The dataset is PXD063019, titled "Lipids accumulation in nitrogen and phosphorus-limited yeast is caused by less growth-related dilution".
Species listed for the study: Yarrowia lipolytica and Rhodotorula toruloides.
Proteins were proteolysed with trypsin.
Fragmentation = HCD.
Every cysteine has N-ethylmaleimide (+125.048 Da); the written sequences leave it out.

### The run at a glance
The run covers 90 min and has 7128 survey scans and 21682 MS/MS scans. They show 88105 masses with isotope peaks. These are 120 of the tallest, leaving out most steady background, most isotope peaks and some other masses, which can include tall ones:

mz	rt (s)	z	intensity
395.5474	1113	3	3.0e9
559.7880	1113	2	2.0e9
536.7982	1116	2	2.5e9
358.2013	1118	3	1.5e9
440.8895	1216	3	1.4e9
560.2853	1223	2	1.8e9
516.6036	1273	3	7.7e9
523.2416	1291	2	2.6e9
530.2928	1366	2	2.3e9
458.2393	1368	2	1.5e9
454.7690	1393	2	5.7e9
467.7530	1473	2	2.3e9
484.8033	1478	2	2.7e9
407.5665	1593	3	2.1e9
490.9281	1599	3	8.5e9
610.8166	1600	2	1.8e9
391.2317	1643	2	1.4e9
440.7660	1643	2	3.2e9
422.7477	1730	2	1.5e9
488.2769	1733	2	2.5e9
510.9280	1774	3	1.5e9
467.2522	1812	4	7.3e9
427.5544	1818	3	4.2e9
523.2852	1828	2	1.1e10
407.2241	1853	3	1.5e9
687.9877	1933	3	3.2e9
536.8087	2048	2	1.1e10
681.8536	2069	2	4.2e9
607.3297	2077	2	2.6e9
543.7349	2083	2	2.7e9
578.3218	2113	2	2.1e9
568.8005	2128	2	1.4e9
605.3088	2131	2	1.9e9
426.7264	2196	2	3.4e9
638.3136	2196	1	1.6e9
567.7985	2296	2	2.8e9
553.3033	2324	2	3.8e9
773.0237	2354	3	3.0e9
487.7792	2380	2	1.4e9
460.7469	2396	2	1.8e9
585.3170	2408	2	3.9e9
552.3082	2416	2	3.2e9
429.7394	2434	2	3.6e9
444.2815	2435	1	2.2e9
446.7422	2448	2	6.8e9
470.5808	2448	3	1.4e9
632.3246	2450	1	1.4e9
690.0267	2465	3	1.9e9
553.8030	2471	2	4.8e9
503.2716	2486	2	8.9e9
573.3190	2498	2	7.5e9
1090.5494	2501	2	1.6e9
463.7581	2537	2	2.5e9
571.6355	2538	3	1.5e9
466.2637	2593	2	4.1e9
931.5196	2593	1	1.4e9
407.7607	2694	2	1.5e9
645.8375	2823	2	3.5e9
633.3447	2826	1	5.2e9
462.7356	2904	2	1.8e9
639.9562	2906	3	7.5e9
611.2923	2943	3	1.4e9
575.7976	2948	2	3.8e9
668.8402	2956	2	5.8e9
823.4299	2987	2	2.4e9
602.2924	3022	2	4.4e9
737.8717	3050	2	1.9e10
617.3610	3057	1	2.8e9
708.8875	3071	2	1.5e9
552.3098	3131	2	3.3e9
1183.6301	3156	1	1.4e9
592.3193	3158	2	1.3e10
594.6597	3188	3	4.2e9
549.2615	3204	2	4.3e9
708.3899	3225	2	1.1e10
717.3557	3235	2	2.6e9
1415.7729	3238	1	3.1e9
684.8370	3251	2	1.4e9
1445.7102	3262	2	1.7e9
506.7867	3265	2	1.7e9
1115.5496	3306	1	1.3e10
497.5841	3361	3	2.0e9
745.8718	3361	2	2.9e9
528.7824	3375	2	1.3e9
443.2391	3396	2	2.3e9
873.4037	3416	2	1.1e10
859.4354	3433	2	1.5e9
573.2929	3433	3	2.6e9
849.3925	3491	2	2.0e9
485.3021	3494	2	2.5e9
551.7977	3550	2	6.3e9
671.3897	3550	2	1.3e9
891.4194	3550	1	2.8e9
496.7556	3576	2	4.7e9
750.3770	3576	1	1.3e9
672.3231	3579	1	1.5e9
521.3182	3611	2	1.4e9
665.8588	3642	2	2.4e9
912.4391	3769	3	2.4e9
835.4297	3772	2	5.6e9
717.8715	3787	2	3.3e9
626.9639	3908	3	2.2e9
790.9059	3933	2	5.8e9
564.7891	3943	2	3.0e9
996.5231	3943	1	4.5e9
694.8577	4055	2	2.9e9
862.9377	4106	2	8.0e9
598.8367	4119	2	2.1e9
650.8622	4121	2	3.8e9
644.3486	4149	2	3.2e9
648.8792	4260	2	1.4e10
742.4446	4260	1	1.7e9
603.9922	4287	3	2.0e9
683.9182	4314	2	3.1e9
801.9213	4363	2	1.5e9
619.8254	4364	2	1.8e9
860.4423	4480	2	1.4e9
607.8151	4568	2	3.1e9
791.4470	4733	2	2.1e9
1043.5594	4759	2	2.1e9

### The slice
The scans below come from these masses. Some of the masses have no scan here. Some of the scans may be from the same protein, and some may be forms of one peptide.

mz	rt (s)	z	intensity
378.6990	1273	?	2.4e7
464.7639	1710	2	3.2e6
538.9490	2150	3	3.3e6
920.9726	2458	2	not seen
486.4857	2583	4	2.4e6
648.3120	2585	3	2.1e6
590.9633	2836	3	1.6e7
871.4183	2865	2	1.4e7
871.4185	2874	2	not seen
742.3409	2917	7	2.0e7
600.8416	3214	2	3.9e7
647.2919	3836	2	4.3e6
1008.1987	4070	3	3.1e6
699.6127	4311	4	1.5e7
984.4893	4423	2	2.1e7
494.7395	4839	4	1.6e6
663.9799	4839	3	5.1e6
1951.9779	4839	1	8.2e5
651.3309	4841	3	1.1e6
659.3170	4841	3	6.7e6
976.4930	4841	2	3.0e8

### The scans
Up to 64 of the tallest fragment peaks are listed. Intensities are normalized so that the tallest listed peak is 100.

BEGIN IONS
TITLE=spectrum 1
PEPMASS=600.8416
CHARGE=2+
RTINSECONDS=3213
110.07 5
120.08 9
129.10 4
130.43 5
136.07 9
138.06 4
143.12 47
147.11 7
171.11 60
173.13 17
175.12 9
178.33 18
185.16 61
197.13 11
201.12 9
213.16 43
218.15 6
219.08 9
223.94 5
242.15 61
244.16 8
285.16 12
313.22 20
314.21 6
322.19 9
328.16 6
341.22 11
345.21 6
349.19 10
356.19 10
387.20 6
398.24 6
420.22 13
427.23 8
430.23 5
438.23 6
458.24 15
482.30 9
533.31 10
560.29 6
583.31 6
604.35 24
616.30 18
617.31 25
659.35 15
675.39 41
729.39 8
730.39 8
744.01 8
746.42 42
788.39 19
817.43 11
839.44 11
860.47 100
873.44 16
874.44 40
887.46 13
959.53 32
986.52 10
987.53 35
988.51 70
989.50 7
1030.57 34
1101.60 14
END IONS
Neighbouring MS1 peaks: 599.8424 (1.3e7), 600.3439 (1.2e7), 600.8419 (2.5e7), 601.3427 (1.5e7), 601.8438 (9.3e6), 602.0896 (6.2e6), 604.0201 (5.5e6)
Labelled peaks: 147.11 = y1, 218.15 = y2, 349.19 = y3, 420.22 = y4, 533.31 = y5, 604.35 = y6, 675.39 = y7, 746.42 = y8, 860.47 = y9, 959.53 = y10, 1030.57 = y11, 1101.60 = y12, 171.11 = b2, 242.15 = b3, 341.22 = b4, 129.10 = y1-18, 201.12 = y2-17, 729.39 = y8-17, 438.23 = b5-17, 143.12 = a2, 313.22 = a4, 285.16 = AVN internal, 328.16 = NAAA internal, 356.19 = AAVN internal
Plausible peptides:
1. VAAVNAAALAMAK (prob. 0.99)
From: RING-type E3 ubiquitin transferase (FGENESH: predicted gene_4.125, A0A0K3CC63)
Probable co-eluting peptide: VLIGSLGTPEGR, 2+, precursor 599.84. Ions: 175.12 = y1, 213.16 = b2, 458.24 = y4, 616.30 = y6, 873.44 = y9, 986.52 = y10

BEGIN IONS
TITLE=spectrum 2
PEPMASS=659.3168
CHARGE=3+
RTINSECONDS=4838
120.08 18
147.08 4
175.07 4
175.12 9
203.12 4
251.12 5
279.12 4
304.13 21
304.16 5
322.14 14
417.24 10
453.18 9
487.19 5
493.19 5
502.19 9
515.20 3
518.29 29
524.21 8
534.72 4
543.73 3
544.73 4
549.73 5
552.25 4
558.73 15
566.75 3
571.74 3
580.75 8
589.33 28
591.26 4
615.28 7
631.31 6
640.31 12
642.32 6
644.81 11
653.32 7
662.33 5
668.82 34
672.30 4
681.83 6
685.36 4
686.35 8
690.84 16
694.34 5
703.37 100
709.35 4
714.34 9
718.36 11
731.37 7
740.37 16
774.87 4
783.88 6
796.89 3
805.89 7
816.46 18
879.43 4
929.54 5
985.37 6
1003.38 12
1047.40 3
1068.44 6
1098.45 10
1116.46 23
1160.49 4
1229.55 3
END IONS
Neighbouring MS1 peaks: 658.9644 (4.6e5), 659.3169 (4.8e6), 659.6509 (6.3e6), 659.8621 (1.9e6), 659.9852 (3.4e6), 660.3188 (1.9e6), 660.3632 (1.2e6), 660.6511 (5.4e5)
Labelled peaks: 175.12 = y1, 304.16 = y2, 417.24 = y3, 518.29 = y4, 589.33 = y5, 703.37 = y6, 816.46 = y7, 929.54 = y8, 662.33 = y12^2, 175.07 = b2, 322.14 = b3, 453.18 = b4, 552.25 = b5, 1047.40 = b10, 1160.49 = b11, 685.36 = y6-18, 686.35 = y6-17, 304.13 = b3-18, 147.08 = a2, 653.32 = parent-18^3, 251.12 = FM-28 internal, 279.12 = FM internal, 120.08 = immonium F
Plausible peptides:
1. SSFMVTPGSELINATIER and an aluminium ion in place of three protons (+23.958 Da), position not fixed by the fragments (prob. 0.90)
From: Aconitate hydratase (Rt10032_c11g4609, A0A511KJN2)

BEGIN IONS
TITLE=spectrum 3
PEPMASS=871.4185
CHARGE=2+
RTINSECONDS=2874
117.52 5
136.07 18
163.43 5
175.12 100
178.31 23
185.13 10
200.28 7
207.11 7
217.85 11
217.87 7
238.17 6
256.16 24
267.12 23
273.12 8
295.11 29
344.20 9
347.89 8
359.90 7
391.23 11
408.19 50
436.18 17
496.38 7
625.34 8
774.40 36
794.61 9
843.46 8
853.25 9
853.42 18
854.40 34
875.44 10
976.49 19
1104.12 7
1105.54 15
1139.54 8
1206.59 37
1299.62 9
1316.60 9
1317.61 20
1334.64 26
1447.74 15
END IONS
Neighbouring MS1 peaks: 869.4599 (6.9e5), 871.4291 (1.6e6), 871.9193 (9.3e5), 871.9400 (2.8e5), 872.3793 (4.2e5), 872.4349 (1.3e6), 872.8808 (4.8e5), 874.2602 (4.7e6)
Labelled peaks: 774.40 = y7, 875.44 = y8, 976.49 = y9, 1105.54 = y10, 1206.59 = y11, 1334.64 = y12, 1447.74 = y13, 295.11 = b2, 408.19 = b3, 1317.61 = y12-17, 344.20 = b3-64, 267.12 = a2
Plausible peptides:
1. M[+15.9949]FIQTETTPNTDSLK (prob. 0.99)
From: a variant or close relative of Aconitate hydratase (Rt10032_c11g4609, A0A511KJN2)

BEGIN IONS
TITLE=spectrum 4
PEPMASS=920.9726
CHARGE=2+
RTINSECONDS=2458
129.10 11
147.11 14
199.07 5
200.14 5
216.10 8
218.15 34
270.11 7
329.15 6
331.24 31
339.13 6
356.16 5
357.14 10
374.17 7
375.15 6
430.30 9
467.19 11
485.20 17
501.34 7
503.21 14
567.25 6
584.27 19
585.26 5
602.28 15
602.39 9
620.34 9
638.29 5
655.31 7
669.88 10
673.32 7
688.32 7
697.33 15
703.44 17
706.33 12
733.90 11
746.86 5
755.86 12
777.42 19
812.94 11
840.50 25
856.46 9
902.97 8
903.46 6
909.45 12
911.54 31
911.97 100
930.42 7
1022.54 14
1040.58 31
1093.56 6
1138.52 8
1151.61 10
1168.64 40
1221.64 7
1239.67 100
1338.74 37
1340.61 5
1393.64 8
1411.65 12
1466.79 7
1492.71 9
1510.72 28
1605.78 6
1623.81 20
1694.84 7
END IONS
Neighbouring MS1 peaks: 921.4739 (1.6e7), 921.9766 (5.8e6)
Labelled peaks: no ion series assigned
Plausible peptides: unidentified

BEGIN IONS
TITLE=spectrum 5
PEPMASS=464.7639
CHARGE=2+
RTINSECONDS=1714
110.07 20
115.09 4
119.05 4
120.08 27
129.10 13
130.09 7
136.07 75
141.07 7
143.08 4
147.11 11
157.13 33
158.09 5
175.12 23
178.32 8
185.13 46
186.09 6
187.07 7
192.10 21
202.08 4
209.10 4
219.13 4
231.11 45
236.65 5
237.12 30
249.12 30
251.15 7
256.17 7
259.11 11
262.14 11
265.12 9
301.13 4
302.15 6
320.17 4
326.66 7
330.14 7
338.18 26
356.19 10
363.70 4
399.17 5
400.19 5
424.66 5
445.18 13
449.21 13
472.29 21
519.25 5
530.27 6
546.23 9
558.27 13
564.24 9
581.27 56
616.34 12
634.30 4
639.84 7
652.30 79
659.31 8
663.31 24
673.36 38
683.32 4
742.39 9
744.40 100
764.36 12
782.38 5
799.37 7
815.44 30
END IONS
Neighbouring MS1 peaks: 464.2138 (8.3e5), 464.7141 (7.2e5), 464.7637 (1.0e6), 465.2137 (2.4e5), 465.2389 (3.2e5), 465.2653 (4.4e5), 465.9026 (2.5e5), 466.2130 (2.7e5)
Labelled peaks: 175.12 = y1, 472.29 = y4, 616.34 = y6, 673.36 = y7, 744.40 = y8, 815.44 = y9, 185.13 = b2, 256.17 = b3, 158.09 = y1-17, 157.13 = a2
Plausible peptides:
1. LAAGGSPSLR (prob. 0.99)
From: WD40-repeat-containing domain protein (AAT19DRAFT_13176, A0A2T0ADT8)

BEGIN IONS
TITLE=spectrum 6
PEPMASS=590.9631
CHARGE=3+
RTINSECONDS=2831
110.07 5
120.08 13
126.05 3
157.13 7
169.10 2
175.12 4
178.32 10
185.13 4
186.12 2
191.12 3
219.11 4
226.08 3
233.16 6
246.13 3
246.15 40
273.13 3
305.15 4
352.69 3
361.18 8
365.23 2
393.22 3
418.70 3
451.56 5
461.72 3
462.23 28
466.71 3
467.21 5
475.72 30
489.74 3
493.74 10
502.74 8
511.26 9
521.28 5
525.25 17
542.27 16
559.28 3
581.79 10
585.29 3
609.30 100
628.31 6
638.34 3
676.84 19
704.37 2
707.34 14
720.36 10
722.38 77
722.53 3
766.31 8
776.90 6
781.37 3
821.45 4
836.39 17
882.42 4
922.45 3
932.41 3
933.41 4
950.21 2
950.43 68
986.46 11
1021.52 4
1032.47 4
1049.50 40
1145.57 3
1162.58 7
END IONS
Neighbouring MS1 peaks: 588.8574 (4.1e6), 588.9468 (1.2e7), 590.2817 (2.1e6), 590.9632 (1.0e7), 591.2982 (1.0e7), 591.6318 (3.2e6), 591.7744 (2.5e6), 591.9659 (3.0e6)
Labelled peaks: 175.12 = y1, 246.15 = y2, 361.18 = y3, 462.23 = y4, 609.30 = y5, 305.15 = y5^2, 722.38 = y6, 821.45 = y7, 185.13 = b2, 393.22 = b4, 521.28 = b5, 707.34 = b7, 836.39 = b8, 418.70 = b8^2, 950.43 = b9, 475.72 = b9^2, 1049.50 = b10, 525.25 = b10^2, 1162.58 = b11, 581.79 = b11^2, 704.37 = y6-18, 352.69 = y6-18^2, 932.41 = b9-18, 933.41 = b9-17, 466.71 = b9-18^2, 467.21 = b9-17^2, 1032.47 = b10-17, 1145.57 = b11-17, 157.13 = a2, 585.29 = parent-17^3, 110.07 = immonium H, 120.08 = immonium F
Plausible peptides:
1. ALAHQGEENVLFTDAR (prob. 0.99)
From: CP-type G domain-containing protein (FGENESH: predicted gene_1.161, A0A0K3C784)

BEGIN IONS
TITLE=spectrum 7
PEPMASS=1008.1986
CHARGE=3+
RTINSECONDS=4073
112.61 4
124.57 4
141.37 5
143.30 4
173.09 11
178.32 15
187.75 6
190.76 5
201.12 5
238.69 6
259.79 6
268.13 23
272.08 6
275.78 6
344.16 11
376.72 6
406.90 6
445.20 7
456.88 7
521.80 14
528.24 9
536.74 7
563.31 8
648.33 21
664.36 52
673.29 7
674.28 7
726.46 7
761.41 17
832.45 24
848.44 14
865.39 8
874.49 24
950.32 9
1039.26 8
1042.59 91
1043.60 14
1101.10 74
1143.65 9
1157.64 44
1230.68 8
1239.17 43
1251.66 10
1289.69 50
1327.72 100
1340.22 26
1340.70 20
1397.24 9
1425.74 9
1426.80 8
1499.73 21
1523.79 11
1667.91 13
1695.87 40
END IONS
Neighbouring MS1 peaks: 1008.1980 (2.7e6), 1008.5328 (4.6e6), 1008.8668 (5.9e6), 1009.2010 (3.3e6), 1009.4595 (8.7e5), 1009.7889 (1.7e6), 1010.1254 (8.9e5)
Labelled peaks: 648.33 = y6, 761.41 = y7, 832.45 = y8, 1042.59 = y10, 521.80 = y10^2, 1143.65 = y11, 1230.68 = y12, 1327.72 = y13, 664.36 = y13^2, 1426.80 = y14, 1101.10 = y21^2, 1157.64 = y22^2, 1239.17 = y23^2, 1289.69 = y24^2, 1340.22 = y25^2, 1397.24 = y26^2, 1425.74 = y27^2, 173.09 = b2, 344.16 = b4, 445.20 = b5, 1499.73 = b14, 1695.87 = b16, 848.44 = b16^2, 563.31 = y11-18^2, 528.24 = b6-18, 201.12 = IS internal
Plausible peptides:
1. TAGNTTYLPRPTPEPVPSTPLAISPTSTR (prob. 0.99)
From: Aconitate hydratase (Rt10032_c11g4609, A0A511KJN2)

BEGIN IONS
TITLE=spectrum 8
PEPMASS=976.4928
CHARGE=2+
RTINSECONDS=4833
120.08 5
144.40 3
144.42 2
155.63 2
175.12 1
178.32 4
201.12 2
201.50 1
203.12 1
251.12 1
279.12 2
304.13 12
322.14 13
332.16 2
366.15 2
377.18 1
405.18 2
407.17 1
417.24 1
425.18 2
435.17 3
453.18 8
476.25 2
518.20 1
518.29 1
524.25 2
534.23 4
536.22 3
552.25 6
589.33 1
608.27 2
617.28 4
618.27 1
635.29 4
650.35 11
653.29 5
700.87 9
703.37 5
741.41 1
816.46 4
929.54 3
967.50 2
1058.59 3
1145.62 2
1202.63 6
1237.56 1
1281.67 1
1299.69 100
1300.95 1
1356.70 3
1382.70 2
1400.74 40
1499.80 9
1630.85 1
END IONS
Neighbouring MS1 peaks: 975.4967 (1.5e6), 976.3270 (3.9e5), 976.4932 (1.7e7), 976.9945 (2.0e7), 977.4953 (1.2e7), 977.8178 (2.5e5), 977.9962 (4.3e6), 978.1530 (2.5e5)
Relative to scan 2, the neutral mass is about 23.96 Da lighter. Recurring here: that scan's b5, y1, y3, y4, y5, y6, y7 and y8. Moved by the same mass, divided by the ion's charge: that scan's y12^2 to 650.35.
Labelled peaks: 175.12 = y1, 417.24 = y3, 518.29 = y4, 589.33 = y5, 703.37 = y6, 816.46 = y7, 929.54 = y8, 1058.59 = y9, 1145.62 = y10, 1202.63 = y11, 1299.69 = y12, 650.35 = y12^2, 1400.74 = y13, 700.87 = y13^2, 1499.80 = y14, 1630.85 = y15, 322.14 = b3, 453.18 = b4, 552.25 = b5, 653.29 = b6, 1281.67 = y12-18, 741.41 = y14-18^2, 304.13 = b3-18, 435.17 = b4-18, 534.23 = b5-18, 635.29 = b6-18, 425.18 = a4, 524.25 = a5, 967.50 = parent-18^2, 201.12 = VT internal, 251.12 = FM-28 internal, 279.12 = FM internal, 332.16 = MVT internal, 366.15 = SFM internal, 120.08 = immonium F
Plausible peptides:
1. SSFMVTPGSELINATIER (prob. 0.99)
From: Aconitate hydratase (Rt10032_c11g4609, A0A511KJN2)

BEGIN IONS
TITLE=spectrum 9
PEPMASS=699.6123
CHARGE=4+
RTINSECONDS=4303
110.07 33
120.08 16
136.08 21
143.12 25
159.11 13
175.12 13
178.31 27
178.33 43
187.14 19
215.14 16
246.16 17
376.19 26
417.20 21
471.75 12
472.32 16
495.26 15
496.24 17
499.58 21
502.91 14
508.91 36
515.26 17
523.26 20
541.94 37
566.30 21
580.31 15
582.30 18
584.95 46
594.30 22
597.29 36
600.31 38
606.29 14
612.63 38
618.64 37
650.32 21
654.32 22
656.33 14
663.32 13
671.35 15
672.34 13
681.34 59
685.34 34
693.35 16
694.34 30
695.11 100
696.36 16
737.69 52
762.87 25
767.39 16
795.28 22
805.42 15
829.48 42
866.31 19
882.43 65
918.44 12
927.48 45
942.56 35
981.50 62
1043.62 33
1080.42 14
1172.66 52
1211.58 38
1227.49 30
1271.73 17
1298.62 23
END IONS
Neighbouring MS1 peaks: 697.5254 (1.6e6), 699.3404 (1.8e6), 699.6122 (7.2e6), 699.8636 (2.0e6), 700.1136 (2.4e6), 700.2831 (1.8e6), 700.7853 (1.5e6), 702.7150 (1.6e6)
Labelled peaks: 175.12 = y1, 246.16 = y2, 472.32 = y4, 829.48 = y7, 942.56 = y8, 1043.62 = y9, 1172.66 = y10, 1271.73 = y11, 927.48 = y17^2, 693.35 = y19^3, 805.42 = b7, 471.75 = b8^2, 515.26 = b9^2, 694.34 = b13^2, 762.87 = b14^2, 508.91 = b14^3, 541.94 = b15^3, 584.95 = b16^3, 618.64 = b17^3, 656.33 = b18^3, 737.69 = b20^3, 685.34 = b13-18^2, 918.44 = b17-18^2, 695.11 = parent-18^4, 187.14 = TL-28 internal, 215.14 = TL internal, 110.07 = immonium H, 136.08 = immonium Y
Plausible peptides:
1. RDLYVASHSSSPSHVETLEDLLLAR (prob. 0.99)
From: mitochondrial intermediate peptidase (AAT19DRAFT_10738, A0A2S9ZZK0)

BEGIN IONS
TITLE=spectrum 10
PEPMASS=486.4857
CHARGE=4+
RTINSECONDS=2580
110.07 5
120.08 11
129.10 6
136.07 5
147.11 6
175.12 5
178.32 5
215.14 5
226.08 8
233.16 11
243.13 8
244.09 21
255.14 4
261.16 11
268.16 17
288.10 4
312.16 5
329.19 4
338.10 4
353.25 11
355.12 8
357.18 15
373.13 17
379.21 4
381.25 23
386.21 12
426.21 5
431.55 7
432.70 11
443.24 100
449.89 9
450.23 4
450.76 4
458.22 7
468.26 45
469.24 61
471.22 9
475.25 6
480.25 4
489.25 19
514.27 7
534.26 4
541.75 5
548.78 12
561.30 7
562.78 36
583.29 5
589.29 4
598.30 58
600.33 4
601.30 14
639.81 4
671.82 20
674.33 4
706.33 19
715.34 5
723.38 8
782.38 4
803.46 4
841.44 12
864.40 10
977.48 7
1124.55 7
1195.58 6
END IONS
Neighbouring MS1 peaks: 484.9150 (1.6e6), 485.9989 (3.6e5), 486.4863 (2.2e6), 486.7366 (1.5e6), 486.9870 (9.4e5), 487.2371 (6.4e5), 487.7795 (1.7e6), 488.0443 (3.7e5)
Labelled peaks: 175.12 = y1, 329.19 = y3, 386.21 = y4, 443.24 = y5, 514.27 = y6, 601.30 = y7, 261.16 = b2, 598.30 = b5, 864.40 = b7, 432.70 = b7^2, 977.48 = b8, 489.25 = b8^2, 1124.55 = b9, 562.78 = b9^2, 1195.58 = b10, 671.82 = b11^2, 715.34 = b12^2, 255.14 = y2-17, 312.16 = y3-17, 426.21 = y5-17, 706.33 = b12-18^2, 233.16 = a2, 215.14 = EL-28 internal, 243.13 = EL internal, 110.07 = immonium H, 120.08 = immonium F
Plausible peptides:
1. IFAHEHELFAM[+15.9949]SAGGGPR (prob. 0.99)
From: RING-type E3 ubiquitin transferase (FGENESH: predicted gene_4.125, A0A0K3CC63)

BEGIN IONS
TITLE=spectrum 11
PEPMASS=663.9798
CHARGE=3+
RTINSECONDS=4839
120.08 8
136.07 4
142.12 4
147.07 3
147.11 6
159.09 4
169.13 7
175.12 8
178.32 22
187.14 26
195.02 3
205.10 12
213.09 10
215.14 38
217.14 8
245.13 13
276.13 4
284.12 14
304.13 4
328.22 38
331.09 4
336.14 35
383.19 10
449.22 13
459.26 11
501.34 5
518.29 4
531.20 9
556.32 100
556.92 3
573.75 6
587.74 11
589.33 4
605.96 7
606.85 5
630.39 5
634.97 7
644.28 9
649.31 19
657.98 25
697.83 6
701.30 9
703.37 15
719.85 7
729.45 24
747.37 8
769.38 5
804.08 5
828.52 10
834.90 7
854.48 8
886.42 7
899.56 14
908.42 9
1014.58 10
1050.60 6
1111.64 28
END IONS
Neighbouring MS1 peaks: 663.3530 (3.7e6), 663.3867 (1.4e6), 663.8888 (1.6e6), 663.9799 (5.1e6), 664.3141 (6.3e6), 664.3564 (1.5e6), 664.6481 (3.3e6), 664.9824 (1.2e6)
Labelled peaks: 175.12 = y1, 518.29 = y4, 589.33 = y5, 703.37 = y6, 719.85 = y13^2, 769.38 = y14^2, 834.90 = y15^2, 908.42 = y16^2, 605.96 = y16^3, 634.97 = y17^3, 304.13 = b3-18, 147.07 = a2, 657.98 = parent-18^3, 120.08 = immonium F
Plausible peptides:
1. SSFMVTPGSELINATIER, carrying a calcium ion in place of two protons (+37.947 Da) at an undetermined site (prob. 0.40)
From: Aconitate hydratase (Rt10032_c11g4609, A0A511KJN2), if the peptide is right

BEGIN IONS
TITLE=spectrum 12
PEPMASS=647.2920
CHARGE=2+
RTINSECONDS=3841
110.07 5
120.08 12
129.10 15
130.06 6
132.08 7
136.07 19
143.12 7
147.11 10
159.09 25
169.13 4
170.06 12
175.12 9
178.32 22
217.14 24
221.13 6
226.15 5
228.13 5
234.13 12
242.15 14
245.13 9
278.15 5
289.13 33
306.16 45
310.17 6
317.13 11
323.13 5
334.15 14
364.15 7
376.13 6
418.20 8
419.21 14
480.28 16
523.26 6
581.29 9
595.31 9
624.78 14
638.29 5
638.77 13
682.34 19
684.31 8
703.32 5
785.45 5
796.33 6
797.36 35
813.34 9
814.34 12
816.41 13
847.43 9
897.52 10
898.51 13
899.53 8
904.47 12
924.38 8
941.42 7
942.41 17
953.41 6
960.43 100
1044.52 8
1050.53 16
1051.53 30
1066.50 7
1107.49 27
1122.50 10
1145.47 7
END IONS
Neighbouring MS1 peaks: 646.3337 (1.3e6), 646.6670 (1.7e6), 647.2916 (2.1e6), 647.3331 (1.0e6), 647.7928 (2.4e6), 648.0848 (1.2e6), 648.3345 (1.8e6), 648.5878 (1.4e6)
Labelled peaks: 147.11 = y1, 310.17 = y2, 480.28 = y4, 595.31 = y5, 682.34 = y6, 797.36 = y7, 960.43 = y8, 1107.49 = y9, 334.15 = b2, 129.10 = y1-18, 942.41 = y8-18, 306.16 = a2, 638.29 = parent-18^2, 638.77 = parent-17^2, 120.08 = immonium F, 136.07 = immonium Y, 159.09 = immonium W
Plausible peptides:
1. WFYDSDGLYK (prob. 0.99)
From: RING-type E3 ubiquitin transferase (FGENESH: predicted gene_4.125, A0A0K3CC63)

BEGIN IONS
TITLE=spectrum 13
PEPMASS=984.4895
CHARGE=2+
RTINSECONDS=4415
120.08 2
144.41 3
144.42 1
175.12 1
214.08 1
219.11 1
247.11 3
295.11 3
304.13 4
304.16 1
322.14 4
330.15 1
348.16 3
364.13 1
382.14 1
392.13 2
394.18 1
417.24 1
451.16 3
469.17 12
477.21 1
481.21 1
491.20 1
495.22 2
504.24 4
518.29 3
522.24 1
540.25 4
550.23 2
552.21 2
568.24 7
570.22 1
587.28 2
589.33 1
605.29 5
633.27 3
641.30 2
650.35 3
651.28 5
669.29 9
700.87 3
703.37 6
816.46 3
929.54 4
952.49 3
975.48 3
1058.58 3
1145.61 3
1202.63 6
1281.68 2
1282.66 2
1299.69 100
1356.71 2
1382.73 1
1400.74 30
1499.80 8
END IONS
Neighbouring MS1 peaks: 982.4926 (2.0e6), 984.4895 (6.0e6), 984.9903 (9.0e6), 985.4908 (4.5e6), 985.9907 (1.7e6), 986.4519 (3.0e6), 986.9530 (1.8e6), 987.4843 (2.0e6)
Relative to scan 8, this peptide measures about 15.99 Da heavier. Recurring here: scan 8's y9, y10, y11, y12, y12^2, y13, y13^2 and y14. Moved by the same mass: that scan's b4 to 469.17, b5 to 568.24, b6 to 669.29.
Labelled peaks: 175.12 = y1, 304.16 = y2, 417.24 = y3, 518.29 = y4, 589.33 = y5, 703.37 = y6, 816.46 = y7, 929.54 = y8, 1058.58 = y9, 1145.61 = y10, 1202.63 = y11, 1299.69 = y12, 650.35 = y12^2, 1400.74 = y13, 700.87 = y13^2, 1499.80 = y14, 322.14 = b3, 469.17 = b4, 568.24 = b5, 669.29 = b6, 1281.68 = y12-18, 1282.66 = y12-17, 1382.73 = y13-18, 304.13 = b3-18, 451.16 = b4-18, 504.24 = b5-64, 550.23 = b5-18, 605.29 = b6-64, 651.28 = b6-18, 540.25 = a5, 641.30 = a6, 952.49 = parent-64^2, 975.48 = parent-18^2, 219.11 = M[+15.9949]V-28 internal, 247.11 = M[+15.9949]V internal, 295.11 = FM[+15.9949] internal, 330.15 = M[+15.9949]VT-18 internal, 348.16 = M[+15.9949]VT internal, 364.13 = SFM[+15.9949]-18 internal, 382.14 = SFM[+15.9949] internal, 394.18 = FM[+15.9949]V internal, 481.21 = SFM[+15.9949]V internal, 495.22 = FM[+15.9949]VT internal, 120.08 = immonium F
Plausible peptides:
1. SSFM[+15.9949]VTPGSELINATIER (prob. 0.99)
From: Aconitate hydratase (Rt10032_c11g4609, A0A511KJN2)

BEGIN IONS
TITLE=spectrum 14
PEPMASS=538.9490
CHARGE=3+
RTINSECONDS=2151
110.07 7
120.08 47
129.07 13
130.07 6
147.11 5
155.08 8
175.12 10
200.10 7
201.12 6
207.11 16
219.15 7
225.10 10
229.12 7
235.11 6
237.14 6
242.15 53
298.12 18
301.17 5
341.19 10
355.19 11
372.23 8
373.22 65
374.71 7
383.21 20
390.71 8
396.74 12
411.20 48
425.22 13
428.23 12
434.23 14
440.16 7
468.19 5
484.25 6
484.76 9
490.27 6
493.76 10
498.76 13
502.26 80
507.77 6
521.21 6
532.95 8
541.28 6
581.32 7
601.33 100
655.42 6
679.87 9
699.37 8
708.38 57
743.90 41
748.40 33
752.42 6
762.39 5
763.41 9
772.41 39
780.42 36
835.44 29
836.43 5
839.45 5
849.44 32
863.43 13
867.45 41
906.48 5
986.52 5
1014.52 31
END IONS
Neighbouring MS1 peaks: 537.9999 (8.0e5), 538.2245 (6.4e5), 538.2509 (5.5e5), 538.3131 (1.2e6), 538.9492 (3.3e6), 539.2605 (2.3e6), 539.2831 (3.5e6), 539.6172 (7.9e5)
Labelled peaks: 175.12 = y1, 373.22 = y3, 502.26 = y4, 601.33 = y5, 301.17 = y5^2, 748.40 = y6, 374.71 = y6^2, 835.44 = y7, 906.48 = y8, 679.87 = y13^2, 708.38 = y14^2, 743.90 = y15^2, 772.41 = y16^2, 129.07 = b2, 200.10 = b3, 541.28 = b7, 355.19 = b9^2, 780.42 = b10, 390.71 = b10^2, 867.45 = b11, 434.23 = b11^2, 1014.52 = b12, 507.77 = b12^2, 484.25 = y4-18, 699.37 = y14-18^2, 763.41 = y16-18^2, 849.44 = b11-18, 425.22 = b11-18^2, 498.76 = b12-18^2, 752.42 = a10, 839.45 = a11, 986.52 = a12, 532.95 = parent-18^3, 201.12 = VE-28 internal, 207.11 = SF-28 internal, 229.12 = VE internal, 235.11 = SF internal, 120.08 = immonium F
Plausible peptides:
1. AGAGGRAPAASFVEPTR (prob. 0.99)
From: RING-type E3 ubiquitin transferase (FGENESH: predicted gene_4.125, A0A0K3CC63)

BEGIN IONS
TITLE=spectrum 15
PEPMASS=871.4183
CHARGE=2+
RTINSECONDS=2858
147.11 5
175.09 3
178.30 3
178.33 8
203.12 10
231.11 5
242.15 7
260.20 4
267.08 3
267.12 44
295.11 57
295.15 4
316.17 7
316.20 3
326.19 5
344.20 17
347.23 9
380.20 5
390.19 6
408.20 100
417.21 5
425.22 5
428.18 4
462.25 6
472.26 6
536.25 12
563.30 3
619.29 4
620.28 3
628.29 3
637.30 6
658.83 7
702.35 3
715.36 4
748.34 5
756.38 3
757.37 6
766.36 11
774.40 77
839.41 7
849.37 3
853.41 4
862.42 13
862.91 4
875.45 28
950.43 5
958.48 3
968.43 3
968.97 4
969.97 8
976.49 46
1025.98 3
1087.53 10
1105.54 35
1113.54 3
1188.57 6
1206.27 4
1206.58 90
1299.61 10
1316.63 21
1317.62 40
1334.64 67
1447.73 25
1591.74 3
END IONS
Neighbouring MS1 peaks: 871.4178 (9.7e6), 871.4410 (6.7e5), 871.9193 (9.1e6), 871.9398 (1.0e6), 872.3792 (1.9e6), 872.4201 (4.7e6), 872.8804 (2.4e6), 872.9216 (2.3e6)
The same precursor as scan 3 and at about the same time. Shared peaks include that scan's b3, y7, y8, y9, y10, y11, y12 and y13.
Labelled peaks: 147.11 = y1, 260.20 = y2, 347.23 = y3, 462.25 = y4, 563.30 = y5, 774.40 = y7, 875.45 = y8, 976.49 = y9, 1105.54 = y10, 1206.58 = y11, 1334.64 = y12, 1447.73 = y13, 295.11 = b2, 408.20 = b3, 536.25 = b4, 637.30 = b5, 968.43 = b8, 757.37 = y7-17, 958.48 = y9-18, 1087.53 = y10-18, 1188.57 = y11-18, 1316.63 = y12-18, 1317.62 = y12-17, 658.83 = y12-18^2, 715.36 = y13-18^2, 231.11 = b2-64, 344.20 = b3-64, 390.19 = b3-18, 472.26 = b4-64, 619.29 = b5-18, 620.28 = b5-17, 702.35 = b6-64, 748.34 = b6-18, 950.43 = b8-18, 267.12 = a2, 380.20 = a3, 862.42 = parent-18^2, 862.91 = parent-17^2, 242.15 = IQ internal, 428.18 = PNTD internal, 628.29 = PNTDSL internal
Plausible peptides:
1. M[+15.9949]FIQTETTPNTDSLK (prob. 0.99)
From: a variant or close relative of Aconitate hydratase (Rt10032_c11g4609, A0A511KJN2)

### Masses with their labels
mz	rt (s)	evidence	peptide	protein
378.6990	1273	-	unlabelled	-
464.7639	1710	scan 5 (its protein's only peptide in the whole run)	LAAGGSPSLR	WD40-repeat-containing domain protein (A0A2T0ADT8) (rests on one peptide)
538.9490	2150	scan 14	AGAGGRAPAASFVEPTR	RING-type E3 ubiquitin transferase (A0A0K3CC63)
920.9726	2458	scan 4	unlabelled	-
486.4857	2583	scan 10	IFAHEHELFAM[+15.9949]SAGGGPR	RING-type E3 ubiquitin transferase (A0A0K3CC63)
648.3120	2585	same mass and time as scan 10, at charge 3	IFAHEHELFAM[+15.9949]SAGGGPR	RING-type E3 ubiquitin transferase (A0A0K3CC63)
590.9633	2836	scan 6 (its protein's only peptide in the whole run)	ALAHQGEENVLFTDAR	CP-type G domain-containing protein (A0A0K3C784) (rests on one peptide)
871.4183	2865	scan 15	M[+15.9949]FIQTETTPNTDSLK	a variant or close relative of Aconitate hydratase (A0A511KJN2)
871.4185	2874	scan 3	M[+15.9949]FIQTETTPNTDSLK	a variant or close relative of Aconitate hydratase (A0A511KJN2)
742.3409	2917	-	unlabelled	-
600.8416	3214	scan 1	VAAVNAAALAMAK	RING-type E3 ubiquitin transferase (A0A0K3CC63)
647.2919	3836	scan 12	WFYDSDGLYK	RING-type E3 ubiquitin transferase (A0A0K3CC63)
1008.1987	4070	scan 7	TAGNTTYLPRPTPEPVPSTPLAISPTSTR	Aconitate hydratase (A0A511KJN2)
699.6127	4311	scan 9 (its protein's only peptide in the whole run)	RDLYVASHSSSPSHVETLEDLLLAR	mitochondrial intermediate peptidase (A0A2S9ZZK0) (rests on one peptide)
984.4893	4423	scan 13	SSFM[+15.9949]VTPGSELINATIER	Aconitate hydratase (A0A511KJN2)
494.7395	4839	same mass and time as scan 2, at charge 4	SSFMVTPGSELINATIER with an aluminium ion in place of three protons (+23.958 Da); the site is not settled	Aconitate hydratase (A0A511KJN2)
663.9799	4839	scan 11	SSFMVTPGSELINATIER plus a calcium ion in place of two protons (+37.947 Da), site not determined (only a guess)	Aconitate hydratase (A0A511KJN2), if the peptide is right
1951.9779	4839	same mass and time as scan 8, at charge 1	SSFMVTPGSELINATIER	Aconitate hydratase (A0A511KJN2)
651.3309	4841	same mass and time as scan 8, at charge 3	SSFMVTPGSELINATIER	Aconitate hydratase (A0A511KJN2)
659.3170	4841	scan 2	SSFMVTPGSELINATIER, carrying an aluminium ion in place of three protons (+23.958 Da) at an undetermined site	Aconitate hydratase (A0A511KJN2)
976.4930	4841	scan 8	SSFMVTPGSELINATIER	Aconitate hydratase (A0A511KJN2)

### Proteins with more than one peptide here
- Scans 1, 10, 12 and 14: 4 peptides of RING-type E3 ubiquitin transferase (FGENESH: predicted gene_4.125, A0A0K3CC63). These scans cover residues 92-104, 264-281, 305-314 and 418-434 of its 823 residues.
- Scans 2, 3, 7, 8, 13 and 15: 3 peptides of Aconitate hydratase (Rt10032_c11g4609, A0A511KJN2) or of its close relatives. Scan 11 may belong here too.